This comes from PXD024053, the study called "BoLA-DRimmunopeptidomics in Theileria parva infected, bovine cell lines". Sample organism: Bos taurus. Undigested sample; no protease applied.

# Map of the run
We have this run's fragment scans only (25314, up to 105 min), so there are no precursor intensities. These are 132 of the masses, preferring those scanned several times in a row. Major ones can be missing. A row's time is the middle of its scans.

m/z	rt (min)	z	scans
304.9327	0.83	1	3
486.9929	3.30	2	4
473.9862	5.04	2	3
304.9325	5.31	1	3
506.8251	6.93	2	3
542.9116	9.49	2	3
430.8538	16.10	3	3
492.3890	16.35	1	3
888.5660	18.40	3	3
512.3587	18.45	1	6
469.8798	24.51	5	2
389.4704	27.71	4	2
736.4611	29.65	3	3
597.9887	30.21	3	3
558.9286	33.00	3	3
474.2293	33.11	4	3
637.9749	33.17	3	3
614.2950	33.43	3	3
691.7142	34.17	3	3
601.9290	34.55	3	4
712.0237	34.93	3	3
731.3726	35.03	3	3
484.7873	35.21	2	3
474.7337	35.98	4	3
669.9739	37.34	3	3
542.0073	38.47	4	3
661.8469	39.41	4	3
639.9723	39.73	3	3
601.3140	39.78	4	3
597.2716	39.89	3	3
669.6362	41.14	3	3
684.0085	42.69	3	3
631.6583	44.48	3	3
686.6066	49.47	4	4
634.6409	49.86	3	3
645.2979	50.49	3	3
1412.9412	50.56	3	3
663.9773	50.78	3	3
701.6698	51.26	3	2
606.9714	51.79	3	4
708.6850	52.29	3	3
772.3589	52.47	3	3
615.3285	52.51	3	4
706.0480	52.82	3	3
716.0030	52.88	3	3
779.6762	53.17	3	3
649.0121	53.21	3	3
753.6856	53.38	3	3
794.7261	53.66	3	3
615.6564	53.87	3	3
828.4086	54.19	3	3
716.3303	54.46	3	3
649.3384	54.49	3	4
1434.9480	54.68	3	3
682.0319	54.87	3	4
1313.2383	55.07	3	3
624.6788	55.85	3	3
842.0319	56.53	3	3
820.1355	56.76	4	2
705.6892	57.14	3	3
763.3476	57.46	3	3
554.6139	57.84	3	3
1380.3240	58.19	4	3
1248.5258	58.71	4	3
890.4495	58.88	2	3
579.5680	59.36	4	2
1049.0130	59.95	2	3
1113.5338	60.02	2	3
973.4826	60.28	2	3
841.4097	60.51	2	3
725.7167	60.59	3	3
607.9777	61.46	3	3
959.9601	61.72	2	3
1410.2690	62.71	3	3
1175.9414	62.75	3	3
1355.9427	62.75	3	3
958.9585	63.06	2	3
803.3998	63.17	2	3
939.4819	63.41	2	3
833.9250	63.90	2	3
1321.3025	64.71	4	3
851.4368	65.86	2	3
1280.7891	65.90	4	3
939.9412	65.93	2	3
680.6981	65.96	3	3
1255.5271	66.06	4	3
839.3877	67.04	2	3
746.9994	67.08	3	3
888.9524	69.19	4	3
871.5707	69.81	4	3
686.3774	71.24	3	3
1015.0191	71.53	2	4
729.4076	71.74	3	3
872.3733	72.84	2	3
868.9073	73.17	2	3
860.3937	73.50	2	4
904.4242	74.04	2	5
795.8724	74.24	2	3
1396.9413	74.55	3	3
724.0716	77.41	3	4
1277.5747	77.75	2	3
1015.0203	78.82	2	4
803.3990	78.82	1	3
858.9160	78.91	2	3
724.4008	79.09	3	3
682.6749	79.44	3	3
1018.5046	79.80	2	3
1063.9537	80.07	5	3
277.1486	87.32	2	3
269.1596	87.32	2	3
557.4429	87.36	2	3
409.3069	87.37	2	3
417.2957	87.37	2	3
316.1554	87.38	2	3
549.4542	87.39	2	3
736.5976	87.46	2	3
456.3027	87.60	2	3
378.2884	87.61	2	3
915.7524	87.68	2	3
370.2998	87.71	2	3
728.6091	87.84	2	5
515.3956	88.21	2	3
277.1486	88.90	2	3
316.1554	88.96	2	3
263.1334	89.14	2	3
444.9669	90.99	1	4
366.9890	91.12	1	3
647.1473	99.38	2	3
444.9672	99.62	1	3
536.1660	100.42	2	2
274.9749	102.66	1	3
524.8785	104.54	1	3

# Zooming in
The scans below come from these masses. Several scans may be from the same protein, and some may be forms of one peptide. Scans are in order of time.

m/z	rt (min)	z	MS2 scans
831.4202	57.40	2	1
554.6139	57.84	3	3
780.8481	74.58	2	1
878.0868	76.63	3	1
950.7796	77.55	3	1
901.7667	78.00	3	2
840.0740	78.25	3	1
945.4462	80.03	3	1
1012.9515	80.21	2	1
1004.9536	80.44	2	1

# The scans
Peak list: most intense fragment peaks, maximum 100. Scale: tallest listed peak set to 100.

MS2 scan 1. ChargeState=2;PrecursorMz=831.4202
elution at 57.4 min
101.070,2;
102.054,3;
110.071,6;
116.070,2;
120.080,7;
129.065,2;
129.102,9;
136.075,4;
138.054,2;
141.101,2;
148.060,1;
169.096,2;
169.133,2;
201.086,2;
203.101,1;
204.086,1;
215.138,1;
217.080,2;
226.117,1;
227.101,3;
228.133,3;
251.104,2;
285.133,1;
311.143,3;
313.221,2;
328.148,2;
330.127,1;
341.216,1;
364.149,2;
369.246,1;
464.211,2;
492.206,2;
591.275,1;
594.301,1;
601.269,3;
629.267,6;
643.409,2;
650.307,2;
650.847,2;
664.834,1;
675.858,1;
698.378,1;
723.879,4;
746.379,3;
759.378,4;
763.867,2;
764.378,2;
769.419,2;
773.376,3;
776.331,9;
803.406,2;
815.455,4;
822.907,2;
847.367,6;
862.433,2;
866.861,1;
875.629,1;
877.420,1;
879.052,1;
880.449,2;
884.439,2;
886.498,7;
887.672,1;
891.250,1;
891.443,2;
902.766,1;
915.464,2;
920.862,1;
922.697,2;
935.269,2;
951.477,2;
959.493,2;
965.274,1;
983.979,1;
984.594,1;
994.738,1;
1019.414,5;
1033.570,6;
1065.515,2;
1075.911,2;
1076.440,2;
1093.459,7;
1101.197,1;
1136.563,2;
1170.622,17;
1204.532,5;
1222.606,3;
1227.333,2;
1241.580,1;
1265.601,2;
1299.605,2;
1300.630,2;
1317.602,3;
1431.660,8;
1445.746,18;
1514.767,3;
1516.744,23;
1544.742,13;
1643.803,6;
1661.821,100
Sequence: TDAGFHFAGDGKLGGIV
ID confidence: secure
Close rivals: none found
From: Integrin beta-1 (ITGB1, P53712)
Interpreted peaks: 643.409 = y7 | 815.455 = y9 | 886.498 = y10 | 1033.570 = y11 | 1170.622 = y12 | 1445.746 = y15 | 217.080 = b2 | 492.206 = b5 | 629.267 = b6 | 776.331 = b7 | 847.367 = b8 | 1019.414 = b10 | 1076.440 = b11 | 1204.532 = b12 | 1317.602 = b13 | 1431.660 = b15 | 1544.742 = b16 | 1299.605 = b13-H2O | 650.307 = b13-H2O²⁺ | 763.867 = b16-H2O²⁺ | 464.211 = a5 | 601.269 = a6 | 1516.744 = a16 | 822.907 = p-NH3²⁺ | 1661.821 = p | 228.133 = int(LGG) | 341.216 = int(LGGI) | 110.071 = immonium H | 120.080 = immonium F

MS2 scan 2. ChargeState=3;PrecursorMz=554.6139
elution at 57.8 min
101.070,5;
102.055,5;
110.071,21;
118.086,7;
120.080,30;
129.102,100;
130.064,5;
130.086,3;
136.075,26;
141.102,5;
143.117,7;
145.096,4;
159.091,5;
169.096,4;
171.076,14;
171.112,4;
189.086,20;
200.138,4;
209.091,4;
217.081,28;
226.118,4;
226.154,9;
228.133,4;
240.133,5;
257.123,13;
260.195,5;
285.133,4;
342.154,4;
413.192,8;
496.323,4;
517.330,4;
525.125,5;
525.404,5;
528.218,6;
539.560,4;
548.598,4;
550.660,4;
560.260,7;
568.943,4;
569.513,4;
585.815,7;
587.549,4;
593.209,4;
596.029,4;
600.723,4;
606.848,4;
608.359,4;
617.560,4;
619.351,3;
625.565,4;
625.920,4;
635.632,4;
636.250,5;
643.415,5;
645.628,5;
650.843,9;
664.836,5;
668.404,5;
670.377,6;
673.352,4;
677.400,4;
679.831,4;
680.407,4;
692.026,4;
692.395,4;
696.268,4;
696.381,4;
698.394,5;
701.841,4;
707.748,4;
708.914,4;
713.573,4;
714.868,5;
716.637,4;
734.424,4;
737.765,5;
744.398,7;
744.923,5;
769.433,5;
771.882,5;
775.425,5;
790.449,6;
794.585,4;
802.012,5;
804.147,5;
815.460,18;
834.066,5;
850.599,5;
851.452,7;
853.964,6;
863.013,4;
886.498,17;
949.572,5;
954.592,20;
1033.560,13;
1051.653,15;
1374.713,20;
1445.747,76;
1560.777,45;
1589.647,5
Same neutral mass as scan 1, at another charge and at about the same time. Shared peaks include scan 1's b2, y7, y9, y10, y11 and y15.
Sequence: TDAGFHFAGDGKLGGIV
ID confidence: secure
Close rivals: none found
From: Integrin beta-1 (ITGB1, P53712)
Interpreted peaks: 118.086 = y1 | 643.415 = y7 | 815.460 = y9 | 886.498 = y10 | 1033.560 = y11 | 585.815 = y12²⁺ | 1374.713 = y14 | 1445.747 = y15 | 1560.777 = y16 | 217.081 = b2 | 650.843 = y13-NH3²⁺ | 714.868 = y15-NH3²⁺ | 771.882 = y16-H2O²⁺ | 189.086 = a2 | 228.133 = int(LGG) | 342.154 = int(GFH) | 413.192 = int(AGFH) | 110.071 = immonium H | 120.080 = immonium F

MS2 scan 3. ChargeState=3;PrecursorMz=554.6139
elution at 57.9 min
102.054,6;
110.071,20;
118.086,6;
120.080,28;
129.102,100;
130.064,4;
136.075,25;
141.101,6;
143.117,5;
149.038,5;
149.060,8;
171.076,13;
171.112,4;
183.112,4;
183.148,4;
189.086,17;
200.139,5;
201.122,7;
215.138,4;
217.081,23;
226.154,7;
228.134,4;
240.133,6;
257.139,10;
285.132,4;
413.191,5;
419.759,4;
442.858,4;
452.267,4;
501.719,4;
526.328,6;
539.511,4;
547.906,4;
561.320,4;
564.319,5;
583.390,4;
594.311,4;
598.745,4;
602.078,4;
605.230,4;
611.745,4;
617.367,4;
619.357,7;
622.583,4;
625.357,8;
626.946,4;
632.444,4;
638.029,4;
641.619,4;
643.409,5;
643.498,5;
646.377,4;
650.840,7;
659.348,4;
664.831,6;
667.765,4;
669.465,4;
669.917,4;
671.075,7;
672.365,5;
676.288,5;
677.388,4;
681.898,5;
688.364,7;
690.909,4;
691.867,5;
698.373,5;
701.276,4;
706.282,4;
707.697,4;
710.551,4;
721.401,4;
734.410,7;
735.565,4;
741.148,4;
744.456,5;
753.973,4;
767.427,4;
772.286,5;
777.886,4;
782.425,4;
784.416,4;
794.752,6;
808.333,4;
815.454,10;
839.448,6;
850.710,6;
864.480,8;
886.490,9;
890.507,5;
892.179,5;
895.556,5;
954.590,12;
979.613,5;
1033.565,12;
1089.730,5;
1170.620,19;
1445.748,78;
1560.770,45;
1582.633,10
Same precursor as scan 2 and at about the same time. Recurring here: scan 2's b2, y1, y7, y9, y10, y11, y15 and y16.
Sequence: TDAGFHFAGDGKLGGIV
ID confidence: secure
Close rivals: none found
From: Integrin beta-1 (ITGB1, P53712)
Interpreted peaks: 118.086 = y1 | 643.409 = y7 | 815.454 = y9 | 886.490 = y10 | 1033.565 = y11 | 1170.620 = y12 | 659.348 = y13²⁺ | 1445.748 = y15 | 1560.770 = y16 | 217.081 = b2 | 650.840 = y13-NH3²⁺ | 189.086 = a2 | 228.134 = int(LGG) | 413.191 = int(AGFH) | 110.071 = immonium H | 120.080 = immonium F

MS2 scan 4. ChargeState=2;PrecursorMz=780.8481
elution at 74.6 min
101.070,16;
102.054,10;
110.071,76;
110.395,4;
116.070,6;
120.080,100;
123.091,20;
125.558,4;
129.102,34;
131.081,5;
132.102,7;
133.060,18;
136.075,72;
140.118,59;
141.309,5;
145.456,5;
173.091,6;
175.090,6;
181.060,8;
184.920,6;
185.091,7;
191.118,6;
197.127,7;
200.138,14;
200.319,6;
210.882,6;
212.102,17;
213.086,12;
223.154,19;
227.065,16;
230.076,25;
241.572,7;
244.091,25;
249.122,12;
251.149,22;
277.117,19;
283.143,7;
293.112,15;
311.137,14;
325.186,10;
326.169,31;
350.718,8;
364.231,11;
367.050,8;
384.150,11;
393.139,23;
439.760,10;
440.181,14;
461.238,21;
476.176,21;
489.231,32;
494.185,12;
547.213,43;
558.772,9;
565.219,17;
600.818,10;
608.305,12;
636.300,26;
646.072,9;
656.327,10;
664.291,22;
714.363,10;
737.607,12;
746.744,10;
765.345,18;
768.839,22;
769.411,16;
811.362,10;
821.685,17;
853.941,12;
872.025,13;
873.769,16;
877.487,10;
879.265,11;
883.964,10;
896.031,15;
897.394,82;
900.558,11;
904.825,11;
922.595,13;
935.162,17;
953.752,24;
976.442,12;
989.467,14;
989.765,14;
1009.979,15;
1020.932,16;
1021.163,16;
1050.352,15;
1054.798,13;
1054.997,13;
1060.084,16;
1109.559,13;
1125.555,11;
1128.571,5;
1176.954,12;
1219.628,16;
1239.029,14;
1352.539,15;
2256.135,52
Sequence: NDYTAVPDLYFEN
ID confidence: secure
Close rivals: none found
From: Endothelin-converting enzyme 1 (ECE1, P42891)
Interpreted peaks: 133.060 = y1 | 897.394 = y7 | 230.076 = b2 | 393.139 = b3 | 494.185 = b4 | 565.219 = b5 | 664.291 = b6 | 244.091 = y2-H2O | 476.176 = b4-H2O | 547.213 = b5-H2O | 636.300 = a6 | 326.169 = int(PDL) | 440.181 = int(YFE) | 489.231 = int(PDLY) | 765.345 = int(PDLYFE) | 102.054 = immonium E | 120.080 = immonium F | 136.075 = immonium Y

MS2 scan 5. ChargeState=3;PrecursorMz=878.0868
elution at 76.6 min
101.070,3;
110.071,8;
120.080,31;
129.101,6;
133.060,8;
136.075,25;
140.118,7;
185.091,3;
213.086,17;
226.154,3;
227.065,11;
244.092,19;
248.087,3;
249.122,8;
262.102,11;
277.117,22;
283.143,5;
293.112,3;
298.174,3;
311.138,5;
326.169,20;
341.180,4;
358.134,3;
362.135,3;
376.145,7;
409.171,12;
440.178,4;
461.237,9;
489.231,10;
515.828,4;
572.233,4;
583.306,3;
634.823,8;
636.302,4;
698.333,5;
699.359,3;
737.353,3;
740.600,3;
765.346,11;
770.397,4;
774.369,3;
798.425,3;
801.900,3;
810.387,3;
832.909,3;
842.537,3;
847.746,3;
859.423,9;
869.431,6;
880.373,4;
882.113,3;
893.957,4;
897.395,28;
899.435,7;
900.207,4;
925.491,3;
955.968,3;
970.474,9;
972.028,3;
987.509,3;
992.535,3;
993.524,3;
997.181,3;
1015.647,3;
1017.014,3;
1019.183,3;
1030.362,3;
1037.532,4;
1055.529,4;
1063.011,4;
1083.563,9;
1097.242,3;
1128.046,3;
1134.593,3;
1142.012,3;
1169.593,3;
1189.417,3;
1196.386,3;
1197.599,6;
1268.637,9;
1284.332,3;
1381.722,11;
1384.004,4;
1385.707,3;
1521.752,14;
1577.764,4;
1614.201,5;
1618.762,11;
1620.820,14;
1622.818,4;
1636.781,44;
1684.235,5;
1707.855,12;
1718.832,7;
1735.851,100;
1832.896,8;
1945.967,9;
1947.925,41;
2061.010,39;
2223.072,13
Compared with scan 4, this peptide measures about 1071.56 Da heavier. Shared peaks include scan 4's y1 and y7. Shifted by that mass: scan 4's b5 to 1636.781 (b14 here), b6 to 1735.851 (b15 here).
Sequence: DPKELDKVFNDYTAVPDLYFEN
ID confidence: secure
Close rivals: none found
From: Endothelin-converting enzyme 1 (ECE1, P42891)
Interpreted peaks: 133.060 = y1 | 262.102 = y2 | 409.171 = y3 | 572.233 = y4 | 897.395 = y7 | 213.086 = b2 | 341.180 = b3 | 583.306 = b5 | 698.333 = b6 | 925.491 = b8 | 1636.781 = b14 | 1735.851 = b15 | 1832.896 = b16 | 1947.925 = b17 | 2061.010 = b18 | 244.092 = y2-H2O | 880.373 = y7-NH3 | 1055.529 = b9-NH3 | 774.369 = b13-H2O²⁺ | 1618.762 = b14-H2O | 810.387 = b14-NH3²⁺ | 1718.832 = b15-NH3 | 859.423 = b15-H2O²⁺ | 185.091 = a2 | 1707.855 = a15 | 226.154 = int(PK) | 249.122 = int(FE-CO) | 277.117 = int(FE) | 283.143 = int(YF-CO) | 311.138 = int(YF) | 326.169 = int(PDL) | 440.178 = int(YFE) | 489.231 = int(PDLY) | 636.302 = int(PDLYF) | 765.346 = int(PDLYFE) | 120.080 = immonium F | 136.075 = immonium Y

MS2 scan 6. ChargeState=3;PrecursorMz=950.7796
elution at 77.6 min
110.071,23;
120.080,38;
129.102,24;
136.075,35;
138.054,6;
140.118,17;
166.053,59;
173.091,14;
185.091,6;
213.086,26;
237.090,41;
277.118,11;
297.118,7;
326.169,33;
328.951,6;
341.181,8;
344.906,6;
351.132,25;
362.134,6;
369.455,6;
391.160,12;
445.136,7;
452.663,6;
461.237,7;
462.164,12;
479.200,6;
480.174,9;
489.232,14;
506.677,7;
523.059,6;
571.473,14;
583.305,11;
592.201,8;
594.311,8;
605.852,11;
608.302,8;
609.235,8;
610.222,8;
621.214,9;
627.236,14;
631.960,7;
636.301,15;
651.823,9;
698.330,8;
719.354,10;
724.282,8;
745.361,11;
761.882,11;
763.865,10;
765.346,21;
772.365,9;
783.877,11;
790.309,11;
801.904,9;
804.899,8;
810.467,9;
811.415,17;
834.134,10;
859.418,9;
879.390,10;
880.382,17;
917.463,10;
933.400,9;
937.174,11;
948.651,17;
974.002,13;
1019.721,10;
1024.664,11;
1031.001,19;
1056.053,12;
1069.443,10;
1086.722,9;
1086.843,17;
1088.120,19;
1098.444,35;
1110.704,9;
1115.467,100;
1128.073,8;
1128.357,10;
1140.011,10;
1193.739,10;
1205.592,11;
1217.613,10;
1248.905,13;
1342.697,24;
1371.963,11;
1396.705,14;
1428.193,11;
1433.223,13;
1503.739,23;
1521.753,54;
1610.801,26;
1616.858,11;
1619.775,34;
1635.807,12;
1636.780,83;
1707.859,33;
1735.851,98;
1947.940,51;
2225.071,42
Compared with scan 5, the neutral mass is about 218.08 Da heavier. Shared peaks include scan 5's b2, b3, b5, b6, b14, b15 and b17. Shifted by that mass: that scan's y1 to 351.132 (y3 here), y2 to 480.174 (y4 here), y3 to 627.236 (y5 here), y4 to 790.309 (y6 here), y7 to 1115.467 (y9 here).
Sequence: DPKELDKVFNDYTAVPDLYFENAM[+15.9949]
ID confidence: secure
Close rivals: none found
From: Endothelin-converting enzyme 1 (ECE1, P42891)
Interpreted peaks: 166.053 = y1 | 237.090 = y2 | 351.132 = y3 | 480.174 = y4 | 627.236 = y5 | 790.309 = y6 | 1115.467 = y9 | 213.086 = b2 | 341.181 = b3 | 583.305 = b5 | 698.330 = b6 | 1636.780 = b14 | 1735.851 = b15 | 1947.940 = b17 | 1031.001 = b18²⁺ | 173.091 = y2-CH4SO | 462.164 = y4-H2O | 609.235 = y5-H2O | 610.222 = y5-NH3 | 1098.444 = y9-NH3 | 859.418 = b15-H2O²⁺ | 185.091 = a2 | 1707.859 = a15 | 277.118 = int(FE) | 326.169 = int(PDL) | 391.160 = int(FEN) | 489.232 = int(PDLY) | 636.301 = int(PDLYF) | 765.346 = int(PDLYFE) | 120.080 = immonium F | 136.075 = immonium Y

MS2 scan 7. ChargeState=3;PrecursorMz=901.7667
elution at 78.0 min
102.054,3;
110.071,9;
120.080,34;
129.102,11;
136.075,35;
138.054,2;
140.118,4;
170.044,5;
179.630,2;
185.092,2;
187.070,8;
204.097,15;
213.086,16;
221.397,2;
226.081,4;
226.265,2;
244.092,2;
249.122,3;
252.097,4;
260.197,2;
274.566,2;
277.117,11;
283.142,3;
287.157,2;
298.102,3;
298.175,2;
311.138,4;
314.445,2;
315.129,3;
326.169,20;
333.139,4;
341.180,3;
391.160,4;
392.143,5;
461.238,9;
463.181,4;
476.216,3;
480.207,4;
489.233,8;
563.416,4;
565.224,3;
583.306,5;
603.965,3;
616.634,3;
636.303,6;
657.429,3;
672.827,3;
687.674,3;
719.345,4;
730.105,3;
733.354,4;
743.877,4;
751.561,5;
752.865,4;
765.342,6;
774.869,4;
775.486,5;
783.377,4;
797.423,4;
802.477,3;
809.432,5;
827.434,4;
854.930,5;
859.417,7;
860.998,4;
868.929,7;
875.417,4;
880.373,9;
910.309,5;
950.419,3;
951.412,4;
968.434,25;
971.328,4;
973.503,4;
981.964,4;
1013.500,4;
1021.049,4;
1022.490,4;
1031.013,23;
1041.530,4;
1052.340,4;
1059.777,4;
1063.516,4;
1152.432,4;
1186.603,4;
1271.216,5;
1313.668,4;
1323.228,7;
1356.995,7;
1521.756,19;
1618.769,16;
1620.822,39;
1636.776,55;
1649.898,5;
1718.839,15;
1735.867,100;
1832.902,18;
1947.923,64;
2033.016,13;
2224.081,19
Compared with scan 5, the neutral mass is about 71.04 Da heavier. The peaks in common include scan 5's b2, b3, b5, b14, b15, b16 and b17. Moved by the same mass: scan 5's y1 to 204.097 (y2 here), y2 to 333.139 (y3 here), y3 to 480.207 (y4 here), y7 to 968.434 (y8 here).
Sequence: DPKELDKVFNDYTAVPDLYFENA
ID confidence: secure
Close rivals: none found
From: Endothelin-converting enzyme 1 (ECE1, P42891)
Interpreted peaks: 204.097 = y2 | 333.139 = y3 | 480.207 = y4 | 968.434 = y8 | 213.086 = b2 | 341.180 = b3 | 583.306 = b5 | 1186.603 = b10 | 783.377 = b13²⁺ | 1636.776 = b14 | 1735.867 = b15 | 1832.902 = b16 | 1947.923 = b17 | 1031.013 = b18²⁺ | 2224.081 = b19 | 187.070 = y2-NH3 | 315.129 = y3-H2O | 463.181 = y4-NH3 | 950.419 = y8-H2O | 951.412 = y8-NH3 | 774.869 = b13-NH3²⁺ | 1618.769 = b14-H2O | 1718.839 = b15-NH3 | 859.417 = b15-H2O²⁺ | 1022.490 = b18-NH3²⁺ | 185.092 = a2 | 226.081 = int(EN-H2O) | 244.092 = int(EN) | 249.122 = int(FE-CO) | 277.117 = int(FE) | 283.142 = int(YF-CO) | 311.138 = int(YF) | 326.169 = int(PDL) | 391.160 = int(FEN) | 489.233 = int(PDLY) | 636.303 = int(PDLYF) | 765.342 = int(PDLYFE) | 102.054 = immonium E | 120.080 = immonium F | 136.075 = immonium Y

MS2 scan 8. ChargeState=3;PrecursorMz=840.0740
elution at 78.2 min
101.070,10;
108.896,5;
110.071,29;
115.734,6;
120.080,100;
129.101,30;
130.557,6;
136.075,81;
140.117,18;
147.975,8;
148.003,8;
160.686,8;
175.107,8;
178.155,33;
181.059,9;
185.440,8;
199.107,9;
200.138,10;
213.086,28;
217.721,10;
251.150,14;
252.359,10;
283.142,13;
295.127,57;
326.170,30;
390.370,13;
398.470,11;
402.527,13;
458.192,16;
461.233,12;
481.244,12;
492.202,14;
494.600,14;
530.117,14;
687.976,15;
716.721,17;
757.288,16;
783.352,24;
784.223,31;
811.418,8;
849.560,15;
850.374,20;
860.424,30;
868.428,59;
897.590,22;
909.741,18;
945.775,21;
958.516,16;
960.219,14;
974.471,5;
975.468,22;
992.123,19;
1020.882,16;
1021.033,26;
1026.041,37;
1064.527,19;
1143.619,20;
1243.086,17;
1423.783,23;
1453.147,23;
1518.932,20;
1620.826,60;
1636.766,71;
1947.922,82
Against scan 5, this peptide measures about 114.04 Da lighter. Recurring here: scan 5's b2, b14 and b17. Moved by the same mass: that scan's y3 to 295.127 (y2 here), y4 to 458.192 (y3 here), y7 to 783.352 (y6 here).
Sequence: DPKELDKVFNDYTAVPDLYFE
ID confidence: probable
Close rivals: none found
From: Endothelin-converting enzyme 1 (ECE1, P42891)
Interpreted peaks: 295.127 = y2 | 458.192 = y3 | 783.352 = y6 | 213.086 = b2 | 1636.766 = b14 | 868.428 = b15²⁺ | 1947.922 = b17 | 974.471 = b17²⁺ | 326.170 = int(PDL) | 120.080 = immonium F | 136.075 = immonium Y

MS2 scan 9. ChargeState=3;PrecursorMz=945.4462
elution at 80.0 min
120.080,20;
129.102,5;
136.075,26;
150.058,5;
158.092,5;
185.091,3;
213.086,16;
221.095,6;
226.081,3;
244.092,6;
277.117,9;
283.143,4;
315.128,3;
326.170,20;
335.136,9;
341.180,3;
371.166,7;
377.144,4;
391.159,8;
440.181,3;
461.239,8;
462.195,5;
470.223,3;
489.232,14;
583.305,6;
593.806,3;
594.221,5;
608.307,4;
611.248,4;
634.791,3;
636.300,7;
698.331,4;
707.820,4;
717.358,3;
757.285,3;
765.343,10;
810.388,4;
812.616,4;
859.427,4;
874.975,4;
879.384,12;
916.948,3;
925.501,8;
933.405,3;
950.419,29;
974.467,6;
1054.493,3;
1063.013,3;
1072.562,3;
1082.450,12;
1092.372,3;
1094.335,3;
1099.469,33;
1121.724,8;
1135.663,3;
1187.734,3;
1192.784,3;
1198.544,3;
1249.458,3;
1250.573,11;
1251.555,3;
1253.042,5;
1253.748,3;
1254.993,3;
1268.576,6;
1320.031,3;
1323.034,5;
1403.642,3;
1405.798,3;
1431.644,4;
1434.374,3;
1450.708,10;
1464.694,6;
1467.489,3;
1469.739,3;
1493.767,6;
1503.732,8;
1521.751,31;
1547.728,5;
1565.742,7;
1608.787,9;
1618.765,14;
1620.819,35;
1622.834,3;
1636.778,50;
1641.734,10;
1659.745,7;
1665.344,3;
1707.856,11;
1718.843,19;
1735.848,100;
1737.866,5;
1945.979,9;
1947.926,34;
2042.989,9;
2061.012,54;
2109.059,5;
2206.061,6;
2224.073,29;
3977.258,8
Relative to scan 6, the neutral mass is about 16.00 Da lighter. Recurring here: scan 6's b2, b3, b5, b6, b14, b15 and b17. Shifted by that mass: scan 6's y1 to 150.058, y2 to 221.095, y3 to 335.136, y5 to 611.248, y9 to 1099.469.
Sequence: DPKELDKVFNDYTAVPDLYFENAM
ID confidence: secure
Close rivals: none found
From: Endothelin-converting enzyme 1 (ECE1, P42891)
Interpreted peaks: 150.058 = y1 | 221.095 = y2 | 335.136 = y3 | 611.248 = y5 | 1099.469 = y9 | 1198.544 = y10 | 213.086 = b2 | 341.180 = b3 | 470.223 = b4 | 583.305 = b5 | 698.331 = b6 | 925.501 = b8 | 1072.562 = b9 | 593.806 = b10²⁺ | 1464.694 = b12 | 1565.742 = b13 | 1636.778 = b14 | 1735.848 = b15 | 916.948 = b16²⁺ | 1947.926 = b17 | 974.467 = b17²⁺ | 2061.012 = b18 | 2224.073 = b19 | 594.221 = y5-NH3 | 757.285 = y6-NH3 | 1082.450 = y9-NH3 | 1547.728 = b13-H2O | 1618.765 = b14-H2O | 810.388 = b14-NH3²⁺ | 859.427 = b15-H2O²⁺ | 2042.989 = b18-H2O | 2206.061 = b19-H2O | 185.091 = a2 | 1608.787 = a14 | 1707.856 = a15 | 226.081 = int(EN-H2O) | 244.092 = int(EN) | 277.117 = int(FE) | 315.128 = int(ENA) | 326.170 = int(PDL) | 377.144 = int(FND) | 391.159 = int(FEN) | 440.181 = int(YFE) | 462.195 = int(FENA) | 489.232 = int(PDLY) | 636.300 = int(PDLYF) | 765.343 = int(PDLYFE) | 120.080 = immonium F | 136.075 = immonium Y

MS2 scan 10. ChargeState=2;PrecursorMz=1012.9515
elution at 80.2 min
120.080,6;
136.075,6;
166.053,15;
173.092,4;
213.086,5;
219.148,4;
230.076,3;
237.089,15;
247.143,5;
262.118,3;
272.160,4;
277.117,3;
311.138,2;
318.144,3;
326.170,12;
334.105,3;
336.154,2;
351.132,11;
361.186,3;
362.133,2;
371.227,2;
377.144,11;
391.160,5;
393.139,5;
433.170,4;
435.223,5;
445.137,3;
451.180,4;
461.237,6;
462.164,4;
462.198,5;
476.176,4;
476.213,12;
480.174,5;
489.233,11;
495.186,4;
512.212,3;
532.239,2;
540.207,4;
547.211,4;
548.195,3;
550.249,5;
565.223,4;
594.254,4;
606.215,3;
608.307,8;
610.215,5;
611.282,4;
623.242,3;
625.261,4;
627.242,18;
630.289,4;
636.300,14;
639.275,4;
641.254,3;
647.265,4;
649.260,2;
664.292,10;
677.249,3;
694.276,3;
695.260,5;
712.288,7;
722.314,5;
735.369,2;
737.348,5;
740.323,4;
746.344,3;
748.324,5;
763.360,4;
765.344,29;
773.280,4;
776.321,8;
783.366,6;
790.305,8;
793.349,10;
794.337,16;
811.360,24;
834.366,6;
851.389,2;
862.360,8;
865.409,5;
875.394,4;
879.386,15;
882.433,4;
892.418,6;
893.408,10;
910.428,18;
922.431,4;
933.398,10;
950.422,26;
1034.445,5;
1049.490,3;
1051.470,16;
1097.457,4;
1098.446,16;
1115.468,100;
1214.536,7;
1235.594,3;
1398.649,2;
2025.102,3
Compared with scan 6, the neutral mass is about 825.43 Da lighter. Shared peaks include that scan's y1, y2, y3, y4, y5, y6 and y9. Moved by the same mass: that scan's b14 to 811.360 (b7 here), b15 to 910.428 (b8 here).
Sequence: VFNDYTAVPDLYFENAM[+15.9949]
ID confidence: secure
Close rivals: none found
From: Endothelin-converting enzyme 1 (ECE1, P42891)
Interpreted peaks: 166.053 = y1 | 237.089 = y2 | 351.132 = y3 | 480.174 = y4 | 627.242 = y5 | 790.305 = y6 | 1115.468 = y9 | 1214.536 = y10 | 247.143 = b2 | 361.186 = b3 | 476.213 = b4 | 639.275 = b5 | 740.323 = b6 | 811.360 = b7 | 910.428 = b8 | 1235.594 = b11 | 1398.649 = b12 | 173.092 = y2-CH4SO | 334.105 = y3-NH3 | 462.164 = y4-H2O | 610.215 = y5-NH3 | 773.280 = y6-NH3 | 1051.470 = y9-CH4SO | 1097.457 = y9-H2O | 1098.446 = y9-NH3 | 722.314 = b6-H2O | 793.349 = b7-H2O | 794.337 = b7-NH3 | 892.418 = b8-H2O | 893.408 = b8-NH3 | 219.148 = a2 | 611.282 = a5 | 783.366 = a7 | 882.433 = a8 | 213.086 = int(PD) | 230.076 = int(ND) | 262.118 = int(FN) | 272.160 = int(TAV) | 277.117 = int(FE) | 311.138 = int(YF) | 318.144 = int(YTA-H2O) | 326.170 = int(PDL) | 336.154 = int(YTA) | 377.144 = int(FND) | 391.160 = int(FEN) | 393.139 = int(NDY) | 435.223 = int(YTAV) | 451.180 = int(DYTA) | 462.198 = int(FENA) | 489.233 = int(PDLY) | 540.207 = int(FNDY) | 636.300 = int(PDLYF) | 765.344 = int(PDLYFE) | 120.080 = immonium F | 136.075 = immonium Y

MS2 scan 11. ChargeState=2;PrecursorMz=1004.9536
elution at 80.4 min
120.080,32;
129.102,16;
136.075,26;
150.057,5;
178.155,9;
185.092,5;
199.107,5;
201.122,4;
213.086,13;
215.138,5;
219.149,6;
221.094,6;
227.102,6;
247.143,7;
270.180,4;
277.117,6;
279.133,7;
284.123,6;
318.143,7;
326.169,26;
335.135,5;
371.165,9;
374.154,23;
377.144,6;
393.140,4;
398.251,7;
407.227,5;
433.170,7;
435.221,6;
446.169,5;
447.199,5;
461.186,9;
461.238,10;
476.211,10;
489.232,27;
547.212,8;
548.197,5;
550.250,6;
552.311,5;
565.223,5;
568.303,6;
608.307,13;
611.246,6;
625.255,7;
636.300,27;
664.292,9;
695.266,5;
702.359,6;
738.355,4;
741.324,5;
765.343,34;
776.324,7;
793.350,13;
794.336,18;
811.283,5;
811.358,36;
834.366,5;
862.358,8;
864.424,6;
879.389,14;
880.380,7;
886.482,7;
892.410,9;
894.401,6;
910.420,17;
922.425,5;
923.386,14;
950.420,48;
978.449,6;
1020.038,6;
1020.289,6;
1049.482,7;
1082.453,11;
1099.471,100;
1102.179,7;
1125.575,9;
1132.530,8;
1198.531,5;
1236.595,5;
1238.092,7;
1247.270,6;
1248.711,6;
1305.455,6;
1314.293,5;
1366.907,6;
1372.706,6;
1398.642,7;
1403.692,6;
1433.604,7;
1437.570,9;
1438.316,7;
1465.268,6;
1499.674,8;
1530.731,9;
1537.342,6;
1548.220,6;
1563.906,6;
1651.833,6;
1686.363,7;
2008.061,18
Compared with scan 10, this peptide measures about 16.00 Da lighter. Recurring here: scan 10's b2, b4, b7, b8 and b12. Shifted by that mass: that scan's y1 to 150.057, y2 to 221.094, y3 to 335.135, y5 to 611.246, y9 to 1099.471.
Sequence: VFNDYTAVPDLYFENAM
ID confidence: secure
Close rivals: none found
From: Endothelin-converting enzyme 1 (ECE1, P42891)
Interpreted peaks: 150.057 = y1 | 221.094 = y2 | 335.135 = y3 | 611.246 = y5 | 1099.471 = y9 | 1198.531 = y10 | 247.143 = b2 | 476.211 = b4 | 811.358 = b7 | 910.420 = b8 | 1398.642 = b12 | 446.169 = y4-H2O | 1082.453 = y9-NH3 | 793.350 = b7-H2O | 794.336 = b7-NH3 | 892.410 = b8-H2O | 219.149 = a2 | 326.169 = int(PDL) | 377.144 = int(FND) | 393.140 = int(NDY) | 435.221 = int(YTAV) | 489.232 = int(PDLY) | 636.300 = int(PDLYF) | 765.343 = int(PDLYFE) | 120.080 = immonium F | 136.075 = immonium Y

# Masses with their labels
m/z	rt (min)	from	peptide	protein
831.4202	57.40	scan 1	TDAGFHFAGDGKLGGIV	ITGB1
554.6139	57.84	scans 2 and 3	TDAGFHFAGDGKLGGIV	ITGB1
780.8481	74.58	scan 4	NDYTAVPDLYFEN	ECE1
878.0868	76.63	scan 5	DPKELDKVFNDYTAVPDLYFEN	ECE1
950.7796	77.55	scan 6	DPKELDKVFNDYTAVPDLYFENAM[+15.9949]	ECE1
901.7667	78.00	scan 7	DPKELDKVFNDYTAVPDLYFENA	ECE1
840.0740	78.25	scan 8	DPKELDKVFNDYTAVPDLYFE	ECE1
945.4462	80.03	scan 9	DPKELDKVFNDYTAVPDLYFENAM	ECE1
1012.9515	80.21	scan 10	VFNDYTAVPDLYFENAM[+15.9949]	ECE1
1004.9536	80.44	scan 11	VFNDYTAVPDLYFENAM	ECE1

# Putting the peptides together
- Scans 4, 5, 6, 7, 8, 9, 10 and 11: 6 peptides of Endothelin-converting enzyme 1 (ECE1, P42891). These scans cover residues 496-519 of its 754 residues.